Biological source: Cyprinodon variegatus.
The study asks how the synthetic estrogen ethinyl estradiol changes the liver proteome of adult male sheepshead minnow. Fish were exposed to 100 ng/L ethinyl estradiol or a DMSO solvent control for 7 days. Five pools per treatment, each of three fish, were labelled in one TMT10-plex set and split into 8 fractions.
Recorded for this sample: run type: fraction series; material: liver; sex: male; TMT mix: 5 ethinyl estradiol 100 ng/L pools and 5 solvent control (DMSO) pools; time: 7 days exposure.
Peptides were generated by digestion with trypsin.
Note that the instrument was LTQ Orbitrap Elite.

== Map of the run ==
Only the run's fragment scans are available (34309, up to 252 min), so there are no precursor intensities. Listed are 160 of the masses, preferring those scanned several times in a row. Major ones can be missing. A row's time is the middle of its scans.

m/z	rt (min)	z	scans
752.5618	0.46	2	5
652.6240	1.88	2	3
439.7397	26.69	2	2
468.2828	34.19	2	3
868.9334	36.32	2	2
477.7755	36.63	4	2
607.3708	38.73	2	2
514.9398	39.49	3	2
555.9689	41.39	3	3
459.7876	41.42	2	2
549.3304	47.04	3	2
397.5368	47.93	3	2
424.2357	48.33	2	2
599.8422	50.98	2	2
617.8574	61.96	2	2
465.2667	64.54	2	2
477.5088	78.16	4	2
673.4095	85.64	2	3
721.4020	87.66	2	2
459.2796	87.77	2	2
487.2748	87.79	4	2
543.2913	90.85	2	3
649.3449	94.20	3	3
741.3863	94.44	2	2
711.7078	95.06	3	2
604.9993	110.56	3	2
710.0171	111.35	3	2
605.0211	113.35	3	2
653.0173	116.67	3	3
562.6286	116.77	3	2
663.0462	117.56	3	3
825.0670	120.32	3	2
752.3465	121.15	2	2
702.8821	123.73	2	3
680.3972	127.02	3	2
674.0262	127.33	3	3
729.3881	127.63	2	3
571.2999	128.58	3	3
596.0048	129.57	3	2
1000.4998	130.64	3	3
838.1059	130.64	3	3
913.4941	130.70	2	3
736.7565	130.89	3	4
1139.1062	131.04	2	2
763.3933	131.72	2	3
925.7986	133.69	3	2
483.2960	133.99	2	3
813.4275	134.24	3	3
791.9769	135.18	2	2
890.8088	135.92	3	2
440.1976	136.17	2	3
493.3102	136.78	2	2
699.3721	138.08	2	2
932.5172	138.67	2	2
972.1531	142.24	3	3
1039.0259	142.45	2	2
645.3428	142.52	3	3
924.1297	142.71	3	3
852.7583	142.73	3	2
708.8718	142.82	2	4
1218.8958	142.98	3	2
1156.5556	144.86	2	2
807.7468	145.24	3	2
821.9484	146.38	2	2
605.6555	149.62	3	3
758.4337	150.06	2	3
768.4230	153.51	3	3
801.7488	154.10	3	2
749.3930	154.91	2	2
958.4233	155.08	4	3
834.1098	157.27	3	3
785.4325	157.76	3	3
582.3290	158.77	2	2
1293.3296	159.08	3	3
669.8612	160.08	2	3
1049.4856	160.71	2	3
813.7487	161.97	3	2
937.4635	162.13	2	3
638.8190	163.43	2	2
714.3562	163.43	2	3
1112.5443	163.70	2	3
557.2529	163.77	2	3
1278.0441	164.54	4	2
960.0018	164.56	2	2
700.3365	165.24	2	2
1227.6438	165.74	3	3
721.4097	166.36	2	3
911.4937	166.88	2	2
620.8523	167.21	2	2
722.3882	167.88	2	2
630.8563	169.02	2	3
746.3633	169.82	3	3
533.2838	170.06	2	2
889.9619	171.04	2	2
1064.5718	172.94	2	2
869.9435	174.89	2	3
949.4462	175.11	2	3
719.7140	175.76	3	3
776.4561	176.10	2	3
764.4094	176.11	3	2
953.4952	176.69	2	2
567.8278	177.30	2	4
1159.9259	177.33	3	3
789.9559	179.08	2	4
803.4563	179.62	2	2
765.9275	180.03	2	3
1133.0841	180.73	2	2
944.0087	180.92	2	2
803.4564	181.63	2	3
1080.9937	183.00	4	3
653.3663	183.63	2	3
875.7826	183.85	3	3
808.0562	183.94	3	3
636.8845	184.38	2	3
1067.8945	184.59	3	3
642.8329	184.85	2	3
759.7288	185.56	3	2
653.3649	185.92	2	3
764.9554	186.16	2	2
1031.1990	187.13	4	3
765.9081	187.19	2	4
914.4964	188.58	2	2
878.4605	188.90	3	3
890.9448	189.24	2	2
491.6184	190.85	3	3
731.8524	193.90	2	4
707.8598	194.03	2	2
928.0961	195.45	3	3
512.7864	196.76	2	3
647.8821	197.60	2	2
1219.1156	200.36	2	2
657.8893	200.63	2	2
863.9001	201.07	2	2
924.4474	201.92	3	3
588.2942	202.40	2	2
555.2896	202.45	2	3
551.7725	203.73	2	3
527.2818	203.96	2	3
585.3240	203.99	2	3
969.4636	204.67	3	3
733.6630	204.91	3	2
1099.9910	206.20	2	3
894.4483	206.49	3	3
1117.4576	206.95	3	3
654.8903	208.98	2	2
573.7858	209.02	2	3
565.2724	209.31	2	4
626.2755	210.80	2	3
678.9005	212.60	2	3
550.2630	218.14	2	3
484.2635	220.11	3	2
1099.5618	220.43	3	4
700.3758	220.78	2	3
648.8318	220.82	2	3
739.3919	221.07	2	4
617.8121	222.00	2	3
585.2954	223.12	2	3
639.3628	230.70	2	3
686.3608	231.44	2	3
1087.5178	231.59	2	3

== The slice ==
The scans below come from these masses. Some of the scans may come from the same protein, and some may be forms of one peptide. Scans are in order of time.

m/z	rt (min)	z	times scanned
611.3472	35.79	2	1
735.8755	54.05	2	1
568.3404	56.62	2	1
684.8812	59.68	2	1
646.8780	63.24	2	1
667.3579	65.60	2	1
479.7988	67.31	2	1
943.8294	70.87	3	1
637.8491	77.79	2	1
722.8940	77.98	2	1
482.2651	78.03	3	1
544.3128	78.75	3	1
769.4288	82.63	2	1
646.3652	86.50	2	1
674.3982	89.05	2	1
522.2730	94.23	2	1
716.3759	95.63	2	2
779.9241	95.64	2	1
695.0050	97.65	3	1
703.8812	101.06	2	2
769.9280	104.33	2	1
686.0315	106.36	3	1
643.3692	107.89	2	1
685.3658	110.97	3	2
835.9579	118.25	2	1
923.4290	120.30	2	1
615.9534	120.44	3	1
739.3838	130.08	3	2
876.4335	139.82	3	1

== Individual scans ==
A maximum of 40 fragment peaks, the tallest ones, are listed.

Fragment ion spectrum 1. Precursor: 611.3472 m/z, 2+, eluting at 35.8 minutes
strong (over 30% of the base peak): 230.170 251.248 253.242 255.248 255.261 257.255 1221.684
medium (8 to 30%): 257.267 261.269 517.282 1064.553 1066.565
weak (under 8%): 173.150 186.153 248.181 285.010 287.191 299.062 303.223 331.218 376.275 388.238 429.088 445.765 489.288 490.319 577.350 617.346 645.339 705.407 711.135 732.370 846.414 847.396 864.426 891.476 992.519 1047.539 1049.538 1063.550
Top hit: [TMT6plex]-TGEQSNK[TMT6plex]
Estimated probability: 0.90
Peak annotations: 230.17 whole tag | 303.22 a1 | 331.22 b1 | 376.28 y1 | 388.24 b2 | 489.29 a3 | 490.32 y2 | 517.28 b3 | 577.35 y3 | 617.35 a4 | 645.34 b4 | 705.41 y4 | 732.37 b5 | 846.41 b6 | 891.48 y6 | 1221.68 parent

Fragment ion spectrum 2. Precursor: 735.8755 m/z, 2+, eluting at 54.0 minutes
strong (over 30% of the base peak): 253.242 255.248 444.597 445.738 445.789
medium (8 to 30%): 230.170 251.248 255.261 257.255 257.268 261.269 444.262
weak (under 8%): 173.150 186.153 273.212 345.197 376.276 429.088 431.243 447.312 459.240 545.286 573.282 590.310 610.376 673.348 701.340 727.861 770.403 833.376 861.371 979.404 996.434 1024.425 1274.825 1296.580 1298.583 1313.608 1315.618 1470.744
Top hit: [TMT6plex]-DNNQC[Carbamidomethyl]YAK[TMT6plex]
Estimated probability: 0.90
Peak annotations: 230.17 whole tag | 345.20 b1 | 376.28 y1 | 431.24 a2 | 447.31 y2 | 459.24 b2 | 545.29 a3 | 573.28 b3 | 610.38 y3 | 673.35 a4 | 701.34 b4 | 770.40 y4 | 833.38 a5 | 861.37 b5 | 996.43 a6 | 1024.43 b6 | 1470.74 parent

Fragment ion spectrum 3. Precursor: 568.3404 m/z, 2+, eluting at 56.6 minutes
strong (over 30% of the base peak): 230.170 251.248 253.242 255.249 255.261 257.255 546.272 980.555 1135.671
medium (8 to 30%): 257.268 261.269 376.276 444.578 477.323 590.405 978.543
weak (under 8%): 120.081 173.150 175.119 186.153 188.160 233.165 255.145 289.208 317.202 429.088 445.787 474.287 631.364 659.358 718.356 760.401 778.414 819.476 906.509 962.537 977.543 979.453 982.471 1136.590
Top hit: [TMT6plex]-SGGDITK[TMT6plex]
Estimated probability: 0.90
Peak annotations: 230.17 whole tag | 289.21 a1 | 317.20 b1 | 376.28 y1 | 477.32 y2 | 546.27 b4 | 590.41 y3 | 631.36 a5 | 659.36 b5 | 760.40 b6 | 819.48 y6 | 1135.67 parent

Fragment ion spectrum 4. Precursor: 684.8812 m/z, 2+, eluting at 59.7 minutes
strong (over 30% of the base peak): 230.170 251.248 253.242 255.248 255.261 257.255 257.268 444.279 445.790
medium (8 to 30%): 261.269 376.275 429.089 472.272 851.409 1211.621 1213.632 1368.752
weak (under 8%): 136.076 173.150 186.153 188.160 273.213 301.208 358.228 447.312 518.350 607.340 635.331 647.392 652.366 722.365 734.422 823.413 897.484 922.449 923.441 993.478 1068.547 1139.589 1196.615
Top hit: [TMT6plex]-AGNYSEAAK[TMT6plex]
Estimated probability: 0.99
Peak annotations: 136.08 imm Y | 230.17 whole tag | 273.21 a1 | 301.21 b1 | 358.23 b2 | 376.28 y1 | 444.28 a3 | 447.31 y2 | 472.27 b3 | 518.35 y3 | 607.34 a4 | 635.33 b4 | 647.39 y4 | 722.37 b5 | 734.42 y5 | 823.41 a6 | 851.41 b6 | 897.48 y6 | 922.45 b7 | 993.48 b8 | 1068.55 y8 | 1368.75 parent

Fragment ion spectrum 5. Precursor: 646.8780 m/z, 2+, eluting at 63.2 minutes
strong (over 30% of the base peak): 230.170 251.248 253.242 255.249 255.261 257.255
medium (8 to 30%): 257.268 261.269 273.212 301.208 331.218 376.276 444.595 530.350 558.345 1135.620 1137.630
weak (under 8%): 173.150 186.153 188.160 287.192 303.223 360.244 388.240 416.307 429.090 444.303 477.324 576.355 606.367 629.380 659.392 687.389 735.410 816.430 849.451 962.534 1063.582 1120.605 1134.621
Top hit: [TMT6plex]-TLNEETK[TMT6plex]
Estimated probability: 0.95
Peak annotations: 230.17 whole tag | 303.22 a1 | 331.22 b1 | 376.28 y1 | 416.31 a2 | 444.30 b2 | 477.32 y2 | 530.35 a3 | 558.35 b3 | 606.37 y3 | 659.39 a4 | 687.39 b4 | 735.41 y4 | 816.43 b5 | 849.45 y5 | 962.53 y6

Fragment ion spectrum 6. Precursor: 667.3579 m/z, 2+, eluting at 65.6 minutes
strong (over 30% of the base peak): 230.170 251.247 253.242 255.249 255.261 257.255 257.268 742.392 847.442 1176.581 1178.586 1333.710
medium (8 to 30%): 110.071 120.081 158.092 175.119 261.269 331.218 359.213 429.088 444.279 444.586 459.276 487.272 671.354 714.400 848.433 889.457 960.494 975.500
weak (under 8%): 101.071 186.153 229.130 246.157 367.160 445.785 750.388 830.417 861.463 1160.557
Top hit: [TMT6plex]-EQPSAFAQAR
Estimated probability: 0.99
Peak annotations: 101.07 imm Q | 120.08 imm F | 158.09 y1-NH3 | 175.12 y1 | 229.13 y2-NH3 | 230.17 whole tag | 246.16 y2 | 331.22 a1 | 359.21 b1 | 459.28 a2 | 487.27 b2 | 671.35 b4 | 714.40 a5 | 742.39 b5 | 750.39 y7 | 830.42 y8-NH3 | 847.44 y8 | 861.46 a6 | 889.46 b6 | 960.49 b7 | 975.50 y9 | 1333.71 parent

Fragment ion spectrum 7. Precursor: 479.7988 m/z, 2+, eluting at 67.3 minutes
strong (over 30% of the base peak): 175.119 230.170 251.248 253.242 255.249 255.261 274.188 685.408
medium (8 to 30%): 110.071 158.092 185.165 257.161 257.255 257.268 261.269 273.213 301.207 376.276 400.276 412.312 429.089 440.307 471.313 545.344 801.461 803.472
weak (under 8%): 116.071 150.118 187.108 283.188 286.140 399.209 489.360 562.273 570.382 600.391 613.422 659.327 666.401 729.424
Top hit: [TMT6plex]-AVAVDVR
Estimated probability: 0.99
Peak annotations: 158.09 y1-NH3 | 175.12 y1 | 230.17 whole tag | 257.16 y2-NH3 | 273.21 a1 | 274.19 y2 | 286.14 internal-AVD | 301.21 b1 | 400.28 b2 | 471.31 b3 | 570.38 b4 | 685.41 b5

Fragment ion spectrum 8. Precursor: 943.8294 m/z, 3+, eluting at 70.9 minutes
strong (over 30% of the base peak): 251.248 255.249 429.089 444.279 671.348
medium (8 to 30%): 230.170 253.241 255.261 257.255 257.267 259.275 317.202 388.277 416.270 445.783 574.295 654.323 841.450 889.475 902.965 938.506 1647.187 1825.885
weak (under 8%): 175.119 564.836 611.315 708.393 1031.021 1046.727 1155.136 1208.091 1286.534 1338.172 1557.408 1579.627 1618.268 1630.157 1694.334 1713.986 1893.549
Top hit: [TMT6plex]-SVPK[TMT6plex]EEEGTSSGGTSPAVPPTSGGR
Estimated probability: 0.90
Peak annotations: 175.12 y1 | 230.17 whole tag | 317.20 b1 | 388.28 a2 | 416.27 b2 | 564.84 b6 2+ | 574.30 y6 | 654.32 y7-NH3 | 671.35 y7 | 708.39 b9 2+ | 841.45 y9 | 902.97 b14 2+ | 938.51 y10

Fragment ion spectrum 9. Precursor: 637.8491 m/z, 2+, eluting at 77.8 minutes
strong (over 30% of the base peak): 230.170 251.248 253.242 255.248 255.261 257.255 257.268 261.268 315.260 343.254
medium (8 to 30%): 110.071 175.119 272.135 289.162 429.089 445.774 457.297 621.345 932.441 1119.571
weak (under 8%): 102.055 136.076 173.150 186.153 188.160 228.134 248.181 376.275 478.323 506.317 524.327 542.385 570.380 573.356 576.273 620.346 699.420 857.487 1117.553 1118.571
Top hit: [TMT6plex]-INLETGENR
Estimated probability: 0.99
Peak annotations: 102.06 imm E | 175.12 y1 | 230.17 whole tag | 272.14 y2-NH3 | 289.16 y2 | 315.26 a1 | 343.25 b1 | 457.30 b2 | 542.39 a3 | 570.38 b3 | 576.27 y5 | 699.42 b4 | 857.49 b6 | 932.44 y8

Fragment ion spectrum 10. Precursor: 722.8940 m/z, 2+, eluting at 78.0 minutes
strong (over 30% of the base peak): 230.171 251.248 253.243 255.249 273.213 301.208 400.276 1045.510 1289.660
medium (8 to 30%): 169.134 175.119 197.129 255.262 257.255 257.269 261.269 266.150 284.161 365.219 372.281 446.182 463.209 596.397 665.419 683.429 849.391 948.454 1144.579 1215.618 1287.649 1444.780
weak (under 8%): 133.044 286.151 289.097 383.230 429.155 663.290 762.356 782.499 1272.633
Top hit: [TMT6plex]-AVPVSVAEC[Carbamidomethyl]QR
Estimated probability: 0.99
Peak annotations: 133.04 imm C(cam) | 169.13 internal-VP-CO | 175.12 y1 | 197.13 internal-VP | 230.17 whole tag | 266.15 internal-PVS-H2O | 273.21 a1 | 284.16 internal-PVS | 286.15 y2-NH3 | 289.10 internal-C[Carbamidomethyl]Q | 301.21 b1 | 372.28 a2 | 383.23 internal-VPVS | 400.28 b2 | 446.18 y3-NH3 | 463.21 y3 | 596.40 b4 | 663.29 y5 | 665.42 b5-H2O | 683.43 b5 | 762.36 y6 | 782.50 b6 | 849.39 y7 | 948.45 y8 | 1045.51 y9 | 1144.58 y10 | 1444.78 parent

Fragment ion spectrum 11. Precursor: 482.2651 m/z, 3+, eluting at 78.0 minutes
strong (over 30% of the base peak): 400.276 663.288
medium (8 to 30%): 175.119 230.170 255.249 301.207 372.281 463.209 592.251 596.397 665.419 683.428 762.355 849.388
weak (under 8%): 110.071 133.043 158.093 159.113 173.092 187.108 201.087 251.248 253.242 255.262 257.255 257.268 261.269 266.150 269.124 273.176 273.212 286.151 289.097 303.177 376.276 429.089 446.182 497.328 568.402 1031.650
The same neutral mass as scan 10, in a different charge state and at about the same time. Shared peaks include that scan's b2, b4, b5, y1, y3, y5, y6 and y7.
Top hit: [TMT6plex]-AVPVSVAEC[Carbamidomethyl]QR
Estimated probability: 0.99
Peak annotations: 133.04 imm C(cam) | 158.09 y1-NH3 | 159.11 internal-VS-CO | 173.09 internal-AE-CO | 175.12 y1 | 187.11 internal-VS | 201.09 internal-AE | 230.17 whole tag | 273.21 a1 | 286.15 y2-NH3 | 289.10 internal-C[Carbamidomethyl]Q | 301.21 b1 | 303.18 y2 | 372.28 a2 | 400.28 b2 | 446.18 y3-NH3 | 463.21 y3 | 497.33 b3 | 568.40 a4 | 592.25 y4 | 596.40 b4 | 663.29 y5 | 665.42 b5-H2O | 683.43 b5 | 762.36 y6 | 849.39 y7

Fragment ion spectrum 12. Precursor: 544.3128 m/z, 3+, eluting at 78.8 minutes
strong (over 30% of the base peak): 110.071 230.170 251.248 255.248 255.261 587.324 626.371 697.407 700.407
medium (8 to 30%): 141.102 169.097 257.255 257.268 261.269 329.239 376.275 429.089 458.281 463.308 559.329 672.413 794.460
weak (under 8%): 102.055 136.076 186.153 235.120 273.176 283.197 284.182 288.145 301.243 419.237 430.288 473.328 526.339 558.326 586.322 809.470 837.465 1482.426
Top hit: [TMT6plex]-VEEIHPAYSK[TMT6plex]
Estimated probability: 0.99
Peak annotations: 102.06 imm E | 110.07 imm H | 136.08 imm Y | 141.10 internal-PA-CO | 169.10 internal-PA | 230.17 whole tag | 235.12 internal-HP | 301.24 a1 | 329.24 b1 | 376.28 y1 | 419.24 b5 2+ | 430.29 a2 | 458.28 b2 | 463.31 y2 | 559.33 a3 | 587.32 b3 | 626.37 y3 | 672.41 a4 | 697.41 y4 | 700.41 b4 | 794.46 y5 | 809.47 a5 | 837.47 b5

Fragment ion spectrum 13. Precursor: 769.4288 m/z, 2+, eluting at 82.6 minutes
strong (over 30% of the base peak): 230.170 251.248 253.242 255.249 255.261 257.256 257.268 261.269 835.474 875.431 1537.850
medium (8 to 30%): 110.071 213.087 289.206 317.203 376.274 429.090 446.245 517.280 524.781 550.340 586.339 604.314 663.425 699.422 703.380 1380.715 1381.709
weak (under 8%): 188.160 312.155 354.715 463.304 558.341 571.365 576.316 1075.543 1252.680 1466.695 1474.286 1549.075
Top hit: [TMT6plex]-SEASVGDLSSK[TMT6plex]
Estimated probability: 0.99
Peak annotations: 230.17 whole tag | 289.21 a1 | 317.20 b1 | 376.27 y1 | 446.25 b2 | 463.30 y2 | 517.28 b3 | 550.34 y3 | 576.32 a4 | 604.31 b4 | 663.43 y4 | 703.38 b5 | 835.47 y6 | 875.43 b7 | 1075.54 b9 | 1537.85 parent

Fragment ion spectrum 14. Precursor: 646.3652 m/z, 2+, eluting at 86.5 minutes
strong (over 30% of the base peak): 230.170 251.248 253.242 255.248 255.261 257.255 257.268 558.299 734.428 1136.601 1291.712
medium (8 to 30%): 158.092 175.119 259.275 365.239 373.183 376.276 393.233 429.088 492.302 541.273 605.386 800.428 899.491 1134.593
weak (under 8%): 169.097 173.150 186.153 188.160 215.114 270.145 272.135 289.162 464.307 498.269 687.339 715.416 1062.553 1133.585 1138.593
Top hit: [TMT6plex]-YVLEPATGGR
Estimated probability: 0.99
Peak annotations: 158.09 y1-NH3 | 175.12 y1 | 215.11 y2-NH3 | 230.17 whole tag | 270.15 internal-PAT | 272.14 y3-NH3 | 289.16 y3 | 365.24 a1 | 373.18 y4-NH3 | 393.23 b1 | 464.31 a2 | 492.30 b2 | 541.27 y6-NH3 | 558.30 y6 | 605.39 b3 | 687.34 y7 | 734.43 b4 | 800.43 y8 | 899.49 y9 | 1291.71 parent

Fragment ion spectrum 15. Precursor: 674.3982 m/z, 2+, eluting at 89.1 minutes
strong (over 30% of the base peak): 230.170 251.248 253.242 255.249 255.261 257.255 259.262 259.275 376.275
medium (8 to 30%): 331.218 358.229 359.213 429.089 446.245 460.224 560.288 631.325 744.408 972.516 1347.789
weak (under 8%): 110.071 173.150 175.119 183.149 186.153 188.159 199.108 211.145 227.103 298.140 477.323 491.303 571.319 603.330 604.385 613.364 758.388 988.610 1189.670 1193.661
Top hit: [TMT6plex]-TDNALIDK[TMT6plex]
Estimated probability: 0.90
Peak annotations: 230.17 whole tag | 331.22 b1 | 376.28 y1 | 446.25 b2 | 491.30 y2 | 560.29 b3 | 603.33 a4 | 604.39 y3 | 631.33 b4 | 744.41 b5 | 972.52 b7 | 1347.79 parent

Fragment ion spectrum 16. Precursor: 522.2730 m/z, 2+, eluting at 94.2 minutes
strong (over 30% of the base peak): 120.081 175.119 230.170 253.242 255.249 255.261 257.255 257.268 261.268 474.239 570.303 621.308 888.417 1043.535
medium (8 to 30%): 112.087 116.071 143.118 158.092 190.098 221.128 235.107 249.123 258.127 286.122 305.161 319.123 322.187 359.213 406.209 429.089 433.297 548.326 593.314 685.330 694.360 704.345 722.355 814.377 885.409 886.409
Top hit: [TMT6plex]-EDGPGPSR
Estimated probability: 0.50
Peak annotations: 112.09 imm R-NH3 | 158.09 y1-NH3 | 175.12 y1 | 230.17 whole tag | 359.21 b1 | 474.24 b2 | 570.30 y6 | 685.33 b5 | 1043.54 parent

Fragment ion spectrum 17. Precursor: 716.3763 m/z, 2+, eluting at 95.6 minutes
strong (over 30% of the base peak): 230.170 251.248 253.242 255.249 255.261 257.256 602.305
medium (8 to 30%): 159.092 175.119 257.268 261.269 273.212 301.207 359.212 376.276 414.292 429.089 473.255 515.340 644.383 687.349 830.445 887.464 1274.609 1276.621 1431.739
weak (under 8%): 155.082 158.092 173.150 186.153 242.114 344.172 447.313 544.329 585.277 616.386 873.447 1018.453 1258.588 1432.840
Top hit: [TMT6plex]-ALTEADGPSWR
Estimated probability: 0.99
Peak annotations: 158.09 y1-NH3 | 159.09 imm W | 175.12 y1 | 230.17 whole tag | 242.11 internal-GPS | 273.21 a1 | 301.21 b1 | 344.17 y2-NH3 | 414.29 b2 | 515.34 b3 | 585.28 y5-NH3 | 602.31 y5 | 616.39 a4 | 644.38 b4 | 830.45 b6 | 887.46 b7 | 1018.45 y9 | 1431.74 parent

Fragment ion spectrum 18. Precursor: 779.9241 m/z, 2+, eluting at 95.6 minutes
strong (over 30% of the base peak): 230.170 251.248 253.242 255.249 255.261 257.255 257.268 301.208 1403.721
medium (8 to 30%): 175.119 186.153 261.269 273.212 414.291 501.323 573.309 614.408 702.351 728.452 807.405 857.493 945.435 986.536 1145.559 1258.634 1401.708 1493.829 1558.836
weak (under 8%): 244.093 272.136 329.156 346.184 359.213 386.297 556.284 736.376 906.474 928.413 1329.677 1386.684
Top hit: [TMT6plex]-ALSLNEENLGNR
Estimated probability: 0.99
Peak annotations: 175.12 y1 | 230.17 whole tag | 272.14 y2-NH3 | 273.21 a1 | 301.21 b1 | 329.16 y3-NH3 | 346.18 y3 | 386.30 a2 | 414.29 b2 | 501.32 b3 | 556.28 y5-NH3 | 573.31 y5 | 614.41 b4 | 702.35 y6 | 728.45 b5 | 857.49 b6 | 928.41 y8-NH3 | 945.44 y8 | 986.54 b7 | 1145.56 y10 | 1258.63 y11 | 1558.84 parent

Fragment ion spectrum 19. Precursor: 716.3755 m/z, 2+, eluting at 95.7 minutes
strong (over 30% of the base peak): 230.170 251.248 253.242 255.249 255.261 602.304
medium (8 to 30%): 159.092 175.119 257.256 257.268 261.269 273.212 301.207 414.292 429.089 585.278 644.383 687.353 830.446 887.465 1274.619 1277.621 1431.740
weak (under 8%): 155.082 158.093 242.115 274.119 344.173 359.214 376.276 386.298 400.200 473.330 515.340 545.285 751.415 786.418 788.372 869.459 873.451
The same precursor as scan 17 and at about the same time. The peaks in common include scan 17's b1, b2, b3, b4, b6, b7, y1 and y5.
Top hit: [TMT6plex]-ALTEADGPSWR
Estimated probability: 0.99
Peak annotations: 158.09 y1-NH3 | 159.09 imm W | 175.12 y1 | 230.17 whole tag | 242.12 internal-GPS | 273.21 a1 | 301.21 b1 | 344.17 y2-NH3 | 386.30 a2 | 414.29 b2 | 515.34 b3 | 545.29 y4 | 585.28 y5-NH3 | 602.30 y5 | 644.38 b4 | 788.37 y7 | 830.45 b6 | 869.46 b7-H2O | 887.47 b7 | 1431.74 parent

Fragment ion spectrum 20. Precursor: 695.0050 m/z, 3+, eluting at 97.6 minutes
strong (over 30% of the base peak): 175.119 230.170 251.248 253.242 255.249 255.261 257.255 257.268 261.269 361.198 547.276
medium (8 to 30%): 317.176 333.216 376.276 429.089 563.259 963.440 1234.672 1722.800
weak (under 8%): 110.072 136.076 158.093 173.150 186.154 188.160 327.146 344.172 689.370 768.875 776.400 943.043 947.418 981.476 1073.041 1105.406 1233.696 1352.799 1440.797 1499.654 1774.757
Top hit: [TMT6plex]-MADMGPDK[TMT6plex]TDSDWR
Estimated probability: 0.90
Peak annotations: 158.09 y1-NH3 | 175.12 y1 | 230.17 whole tag | 333.22 a1 | 344.17 y2-NH3 | 361.20 y2 | 547.28 b3 | 563.26 y4 | 689.37 internal-DK[TMT6plex]TD | 768.88 y11 2+ | 947.42 b7 | 1722.80 b12

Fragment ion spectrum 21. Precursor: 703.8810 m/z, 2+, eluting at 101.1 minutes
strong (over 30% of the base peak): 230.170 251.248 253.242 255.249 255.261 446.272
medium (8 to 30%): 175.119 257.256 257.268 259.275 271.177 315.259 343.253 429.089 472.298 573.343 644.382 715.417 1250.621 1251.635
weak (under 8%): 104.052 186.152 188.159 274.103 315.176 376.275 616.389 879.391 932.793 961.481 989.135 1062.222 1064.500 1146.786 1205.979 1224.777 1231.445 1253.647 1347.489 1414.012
Top hit: [TMT6plex]-IETAAMDGTLR
Estimated probability: 0.99
Peak annotations: 104.05 imm M | 175.12 y1 | 230.17 whole tag | 271.18 y2-NH3 | 274.10 internal-DGT | 315.26 a1 | 343.25 b1 | 446.27 y4 | 472.30 b2 | 573.34 b3 | 616.39 a4 | 644.38 b4 | 715.42 b5 | 961.48 b7 | 1064.50 y10

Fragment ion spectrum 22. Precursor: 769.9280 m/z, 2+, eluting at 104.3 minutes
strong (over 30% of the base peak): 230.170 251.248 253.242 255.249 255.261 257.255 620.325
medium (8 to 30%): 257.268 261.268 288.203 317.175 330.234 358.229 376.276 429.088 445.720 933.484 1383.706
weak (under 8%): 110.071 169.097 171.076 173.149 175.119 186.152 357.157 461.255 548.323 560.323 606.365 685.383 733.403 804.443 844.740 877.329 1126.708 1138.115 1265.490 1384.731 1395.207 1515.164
Top hit: [TMT6plex]-QFDLAEETK[TMT6plex]
Estimated probability: 0.90
Peak annotations: 230.17 whole tag | 330.23 a1 | 358.23 b1 | 376.28 y1 | 606.37 y3 | 620.33 b3 | 733.40 b4 | 804.44 b5 | 933.48 b6

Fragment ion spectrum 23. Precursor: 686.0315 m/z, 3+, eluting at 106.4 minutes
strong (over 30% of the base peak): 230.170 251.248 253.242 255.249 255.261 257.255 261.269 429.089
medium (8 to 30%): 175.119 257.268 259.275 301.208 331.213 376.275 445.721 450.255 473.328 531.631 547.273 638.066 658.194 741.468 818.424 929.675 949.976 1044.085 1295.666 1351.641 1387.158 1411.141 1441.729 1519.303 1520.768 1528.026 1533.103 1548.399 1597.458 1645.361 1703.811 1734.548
Top hit: [TMT6plex]-AMDTLGLEYGDK[TMT6plex]ER
Estimated probability: 0.90
Peak annotations: 175.12 y1 | 230.17 whole tag | 301.21 b1 | 331.21 y3 2+ | 547.27 b3 | 818.42 b6 | 1295.67 y9

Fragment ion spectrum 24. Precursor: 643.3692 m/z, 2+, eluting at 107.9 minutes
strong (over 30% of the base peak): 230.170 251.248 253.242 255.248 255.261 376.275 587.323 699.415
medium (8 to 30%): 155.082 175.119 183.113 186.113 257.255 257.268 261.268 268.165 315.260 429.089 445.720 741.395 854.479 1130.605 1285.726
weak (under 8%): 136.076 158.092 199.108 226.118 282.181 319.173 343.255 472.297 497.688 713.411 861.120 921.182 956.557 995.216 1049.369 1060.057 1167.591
Top hit: [TMT6plex]-IEDPGLLSGR
Estimated probability: 0.95
Peak annotations: 158.09 y1-NH3 | 175.12 y1 | 230.17 whole tag | 268.17 internal-PGL | 315.26 a1 | 319.17 y3 | 343.26 b1 | 472.30 b2 | 587.32 b3 | 699.42 y7 | 741.40 b5 | 854.48 b6 | 1285.73 parent

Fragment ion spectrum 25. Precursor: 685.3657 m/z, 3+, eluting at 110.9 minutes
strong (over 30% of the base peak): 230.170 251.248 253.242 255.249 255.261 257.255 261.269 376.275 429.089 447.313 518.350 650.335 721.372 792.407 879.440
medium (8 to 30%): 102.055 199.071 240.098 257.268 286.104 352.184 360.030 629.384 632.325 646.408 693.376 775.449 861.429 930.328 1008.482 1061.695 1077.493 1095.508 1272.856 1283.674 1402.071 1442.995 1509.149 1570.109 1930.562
Top hit: [TMT6plex]-FEGSAASESALEQAAK[TMT6plex]
Estimated probability: 0.99
Peak annotations: 102.06 imm E | 230.17 whole tag | 376.28 y1 | 447.31 y2 | 518.35 y3 | 629.38 y4-NH3 | 632.33 b4-H2O | 646.41 y4 | 650.34 b4 | 693.38 a5 | 721.37 b5 | 775.45 y5 | 792.41 b6 | 861.43 b7-H2O | 879.44 b7 | 1008.48 b8 | 1095.51 b9

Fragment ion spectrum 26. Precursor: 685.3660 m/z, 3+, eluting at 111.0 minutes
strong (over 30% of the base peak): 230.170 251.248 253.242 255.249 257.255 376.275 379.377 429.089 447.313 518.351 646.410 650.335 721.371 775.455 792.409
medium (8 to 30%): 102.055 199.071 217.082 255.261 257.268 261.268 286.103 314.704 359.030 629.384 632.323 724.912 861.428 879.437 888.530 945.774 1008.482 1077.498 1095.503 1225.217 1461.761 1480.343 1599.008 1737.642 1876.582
Same precursor as scan 25 and at about the same time. The peaks in common include scan 25's b7, b8, b9, y1, y2, y3, y4 and y5.
Top hit: [TMT6plex]-FEGSAASESALEQAAK[TMT6plex]
Estimated probability: 0.99
Peak annotations: 102.06 imm E | 199.07 internal-SE-H2O | 217.08 internal-SE | 230.17 whole tag | 376.28 y1 | 447.31 y2 | 518.35 y3 | 629.38 y4-NH3 | 632.32 b4-H2O | 646.41 y4 | 650.34 b4 | 721.37 b5 | 775.46 y5 | 792.41 b6 | 861.43 b7-H2O | 879.44 b7 | 888.53 y6 | 1008.48 b8 | 1077.50 b9-H2O | 1095.50 b9

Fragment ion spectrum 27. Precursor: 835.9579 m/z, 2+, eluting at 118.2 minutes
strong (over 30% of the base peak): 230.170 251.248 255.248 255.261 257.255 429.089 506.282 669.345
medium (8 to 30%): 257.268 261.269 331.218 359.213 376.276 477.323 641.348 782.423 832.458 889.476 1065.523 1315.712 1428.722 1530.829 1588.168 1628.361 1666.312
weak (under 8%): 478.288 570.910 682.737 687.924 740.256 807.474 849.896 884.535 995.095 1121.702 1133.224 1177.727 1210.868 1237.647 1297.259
Top hit: [TMT6plex]-EFYLGPEETK[TMT6plex]
Estimated probability: 0.99
Peak annotations: 230.17 whole tag | 331.22 a1 | 359.21 b1 | 376.28 y1 | 477.32 y2 | 478.29 a2 | 506.28 b2 | 641.35 a3 | 669.35 b3 | 782.42 b4 | 832.46 y5 | 889.48 y6

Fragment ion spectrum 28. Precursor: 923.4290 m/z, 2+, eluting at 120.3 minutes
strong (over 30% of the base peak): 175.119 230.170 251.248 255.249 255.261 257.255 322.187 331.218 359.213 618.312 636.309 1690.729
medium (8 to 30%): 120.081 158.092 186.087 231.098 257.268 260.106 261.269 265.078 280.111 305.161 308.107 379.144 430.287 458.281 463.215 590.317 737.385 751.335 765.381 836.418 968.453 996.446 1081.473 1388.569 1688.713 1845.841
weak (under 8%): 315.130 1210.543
Top hit: [TMT6plex]-EVC[Carbamidomethyl]FAC[Carbamidomethyl]VDGQEFR
Estimated probability: 0.99
Peak annotations: 120.08 imm F | 158.09 y1-NH3 | 175.12 y1 | 186.09 internal-GQ | 230.17 whole tag | 260.11 internal-VC[Carbamidomethyl] | 280.11 internal-C[Carbamidomethyl]F-CO | 305.16 y2-NH3 | 308.11 internal-C[Carbamidomethyl]F | 315.13 internal-GQE | 322.19 y2 | 331.22 a1 | 359.21 b1 | 379.14 internal-C[Carbamidomethyl]FA | 430.29 a2 | 458.28 b2 | 590.32 a3 | 618.31 b3 | 636.31 y5 | 737.39 a4 | 751.34 y6 | 765.38 b4 | 836.42 b5 | 968.45 a6 | 996.45 b6 | 1081.47 y9 | 1210.54 b8 | 1388.57 y11 | 1845.84 parent

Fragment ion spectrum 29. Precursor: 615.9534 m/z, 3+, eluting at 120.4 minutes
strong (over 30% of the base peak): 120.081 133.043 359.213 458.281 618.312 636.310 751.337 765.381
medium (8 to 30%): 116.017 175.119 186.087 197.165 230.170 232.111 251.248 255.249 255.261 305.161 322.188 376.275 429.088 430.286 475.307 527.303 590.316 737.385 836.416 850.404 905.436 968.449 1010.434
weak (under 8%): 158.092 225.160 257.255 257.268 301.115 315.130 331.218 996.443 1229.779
The same neutral mass as scan 28, in a different charge state and at about the same time. The peaks in common include that scan's b3, b4, b5, b6, y1, y2, y5 and y6.
Top hit: [TMT6plex]-EVC[Carbamidomethyl]FAC[Carbamidomethyl]VDGQEFR
Estimated probability: 0.99
Peak annotations: 120.08 imm F | 133.04 imm C(cam) | 158.09 y1-NH3 | 175.12 y1 | 186.09 internal-GQ | 230.17 whole tag | 301.12 internal-DGQ | 305.16 y2-NH3 | 315.13 internal-GQE | 322.19 y2 | 331.22 a1 | 359.21 b1 | 430.29 a2 | 458.28 b2 | 590.32 a3 | 618.31 b3 | 636.31 y5 | 737.39 a4 | 751.34 y6 | 765.38 b4 | 836.42 b5 | 850.40 y7 | 968.45 a6 | 996.44 b6 | 1010.43 y8

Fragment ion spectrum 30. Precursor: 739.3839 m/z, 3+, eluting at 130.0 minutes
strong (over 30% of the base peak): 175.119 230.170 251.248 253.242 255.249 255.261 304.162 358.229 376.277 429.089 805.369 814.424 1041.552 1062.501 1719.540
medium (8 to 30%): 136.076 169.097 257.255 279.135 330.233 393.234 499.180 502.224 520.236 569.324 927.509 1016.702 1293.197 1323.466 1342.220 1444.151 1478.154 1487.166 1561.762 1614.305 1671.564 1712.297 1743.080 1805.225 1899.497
Top hit: [TMT6plex]-QPNTSGLNIGSLGLDTDER
Estimated probability: 0.99
Peak annotations: 175.12 y1 | 230.17 whole tag | 304.16 y2 | 330.23 a1 | 358.23 b1 | 502.22 y4-H2O | 520.24 y4 | 569.32 b3 | 805.37 y7 | 814.42 b6 | 927.51 b7 | 1041.55 b8 | 1062.50 y10

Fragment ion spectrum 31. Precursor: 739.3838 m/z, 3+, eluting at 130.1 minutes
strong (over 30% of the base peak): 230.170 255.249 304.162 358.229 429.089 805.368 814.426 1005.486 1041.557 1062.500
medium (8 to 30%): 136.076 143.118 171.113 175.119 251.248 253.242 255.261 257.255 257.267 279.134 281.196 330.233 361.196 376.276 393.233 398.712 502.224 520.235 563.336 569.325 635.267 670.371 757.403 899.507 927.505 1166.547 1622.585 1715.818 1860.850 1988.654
Same precursor as scan 30 and at about the same time. The peaks in common include that scan's b6, b7, b8, y1, y2, y4, y7 and y10.
Top hit: [TMT6plex]-QPNTSGLNIGSLGLDTDER
Estimated probability: 0.99
Peak annotations: 143.12 internal-GL-CO | 171.11 internal-GL | 175.12 y1 | 230.17 whole tag | 304.16 y2 | 330.23 a1 | 358.23 b1 | 502.22 y4-H2O | 520.24 y4 | 569.33 b3 | 635.27 y5 | 670.37 b4 | 757.40 b5 | 805.37 y7 | 814.43 b6 | 927.51 b7 | 1005.49 y9 | 1041.56 b8 | 1062.50 y10

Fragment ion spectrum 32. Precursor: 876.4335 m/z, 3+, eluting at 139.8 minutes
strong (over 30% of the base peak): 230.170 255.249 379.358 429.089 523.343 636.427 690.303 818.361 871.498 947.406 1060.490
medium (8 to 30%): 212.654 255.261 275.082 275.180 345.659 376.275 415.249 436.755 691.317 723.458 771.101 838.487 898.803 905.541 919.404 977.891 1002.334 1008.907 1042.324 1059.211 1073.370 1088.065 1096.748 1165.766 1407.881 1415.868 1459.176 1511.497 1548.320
Top hit: [TMT6plex]-GQC[Carbamidomethyl]DQELINVC[Carbamidomethyl]NEN[Deamidated]SLFK[TMT6plex]
Estimated probability: 0.80
Peak annotations: 230.17 whole tag | 376.28 y1 | 415.25 b2 | 523.34 y2 | 636.43 y3 | 690.30 b4 | 723.46 y4 | 818.36 b5 | 838.49 y5 | 947.41 b6 | 1060.49 b7

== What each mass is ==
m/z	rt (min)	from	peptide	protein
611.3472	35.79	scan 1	[TMT6plex]-TGEQSNK[TMT6plex]	ATPase family AAA domain containing 3A (A0A3Q2EJQ0)
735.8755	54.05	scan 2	[TMT6plex]-DNNQC[Carbamidomethyl]YAK[TMT6plex]	thioredoxin-disulfide reductase (NADPH) (A0A3Q2C8C1)
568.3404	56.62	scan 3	[TMT6plex]-SGGDITK[TMT6plex]	thioredoxin-disulfide reductase (NADPH) (A0A3Q2C8C1)
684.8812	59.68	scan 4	[TMT6plex]-AGNYSEAAK[TMT6plex]	Clathrin heavy chain (A0A3Q2D728)
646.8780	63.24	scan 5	[TMT6plex]-TLNEETK[TMT6plex]	ATPase family AAA domain containing 3A (A0A3Q2EJQ0)
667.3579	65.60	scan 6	[TMT6plex]-EQPSAFAQAR	Mitochondrial 2-oxodicarboxylate carrier (A0A3Q2C8P1)
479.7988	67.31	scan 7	[TMT6plex]-AVAVDVR	Low density lipoprotein receptor-related protein 1Ab (A0A3Q2CY79)
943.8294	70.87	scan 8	[TMT6plex]-SVPK[TMT6plex]EEEGTSSGGTSPAVPPTSGGR	Eukaryotic translation initiation factor 4B (A0A3Q2DGU1)
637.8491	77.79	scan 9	[TMT6plex]-INLETGENR	Low density lipoprotein receptor-related protein 1Ab (A0A3Q2CY79)
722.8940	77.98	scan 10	[TMT6plex]-AVPVSVAEC[Carbamidomethyl]QR	Mitochondrial amidoxime-reducing component 1-like (A0A3Q2DTL8)
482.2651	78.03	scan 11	[TMT6plex]-AVPVSVAEC[Carbamidomethyl]QR	Mitochondrial amidoxime-reducing component 1-like (A0A3Q2DTL8)
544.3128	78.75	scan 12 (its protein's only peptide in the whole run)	[TMT6plex]-VEEIHPAYSK[TMT6plex]	Regulator of microtubule dynamics protein 2 (A0A3Q2CHB8) (rests on one peptide)
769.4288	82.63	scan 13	[TMT6plex]-SEASVGDLSSK[TMT6plex]	Mitochondrial amidoxime-reducing component 1-like (A0A3Q2DTL8)
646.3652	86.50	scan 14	[TMT6plex]-YVLEPATGGR	ATPase family AAA domain containing 3A (A0A3Q2EJQ0)
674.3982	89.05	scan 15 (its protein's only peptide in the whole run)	[TMT6plex]-TDNALIDK[TMT6plex]	Large ribosomal subunit protein uL30 (A0A3Q2CRE4) (rests on one peptide)
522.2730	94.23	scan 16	[TMT6plex]-EDGPGPSR (only a guess)	lysophospholipase (A0A3Q2DGT7), if the peptide is right
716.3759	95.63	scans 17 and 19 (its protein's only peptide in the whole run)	[TMT6plex]-ALTEADGPSWR	Translocase of outer mitochondrial membrane 34 (A0A3Q2CK20) (rests on one peptide)
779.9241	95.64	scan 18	[TMT6plex]-ALSLNEENLGNR	Eukaryotic translation initiation factor 4B (A0A3Q2DGU1)
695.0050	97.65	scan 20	[TMT6plex]-MADMGPDK[TMT6plex]TDSDWR	Eukaryotic translation initiation factor 4B (A0A3Q2DGU1)
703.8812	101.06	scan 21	[TMT6plex]-IETAAMDGTLR	Low density lipoprotein receptor-related protein 1Ab (A0A3Q2CY79)
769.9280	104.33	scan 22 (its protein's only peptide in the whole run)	[TMT6plex]-QFDLAEETK[TMT6plex]	Deoxyribonuclease TATDN1 (A0A3Q2FE05) (rests on one peptide)
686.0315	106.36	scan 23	[TMT6plex]-AMDTLGLEYGDK[TMT6plex]ER	Uncharacterized protein (A0A3Q2DDS5)
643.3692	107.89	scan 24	[TMT6plex]-IEDPGLLSGR	lysophospholipase (A0A3Q2DGT7)
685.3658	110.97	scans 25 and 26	[TMT6plex]-FEGSAASESALEQAAK[TMT6plex]	VPS26, retromer complex component B (A0A3Q2CAP7)
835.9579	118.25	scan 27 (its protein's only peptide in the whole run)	[TMT6plex]-EFYLGPEETK[TMT6plex]	Trafficking protein particle complex subunit 8 (A0A3Q2EAP7) (rests on one peptide)
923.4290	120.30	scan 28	[TMT6plex]-EVC[Carbamidomethyl]FAC[Carbamidomethyl]VDGQEFR	Clathrin heavy chain (A0A3Q2D728)
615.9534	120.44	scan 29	[TMT6plex]-EVC[Carbamidomethyl]FAC[Carbamidomethyl]VDGQEFR	Clathrin heavy chain (A0A3Q2D728)
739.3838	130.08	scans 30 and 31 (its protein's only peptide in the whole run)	[TMT6plex]-QPNTSGLNIGSLGLDTDER	Glutathione reductase (A0A3Q2DLQ3) (rests on one peptide)
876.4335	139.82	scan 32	[TMT6plex]-GQC[Carbamidomethyl]DQELINVC[Carbamidomethyl]NEN[Deamidated]SLFK[TMT6plex] (uncertain)	Clathrin heavy chain (A0A3Q2D728), if the peptide is right

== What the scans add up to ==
- Scans 1, 5 and 14: 3 peptides of ATPase family AAA domain containing 3A (A0A3Q2EJQ0). These scans cover residues 113-119, 435-441 and 487-496 of its 663 residues.
- Scans 2 and 3: 2 peptides of thioredoxin-disulfide reductase (NADPH) (A0A3Q2C8C1). These scans cover residues 520-527 and 591-597 of its 600 residues.
- Scans 4, 28 and 29: 2 peptides of Clathrin heavy chain (A0A3Q2D728). These scans cover residues 375-383 and 1256-1268 of its 1679 residues. Scan 32 may belong here too.
- Scans 7, 9 and 21: 3 peptides of Low density lipoprotein receptor-related protein 1Ab (A0A3Q2CY79). These scans cover residues 2012-2020, 3082-3088 and 3967-3977 of its 4441 residues.
- Scans 8, 18 and 20: 3 peptides of Eukaryotic translation initiation factor 4B (A0A3Q2DGU1). These scans cover residues 166-177, 205-218 and 351-375 of its 644 residues.
- Scans 10, 11 and 13: 2 peptides of Mitochondrial amidoxime-reducing component 1-like (A0A3Q2DTL8). These scans cover residues 63-73 and 209-219 of its 329 residues.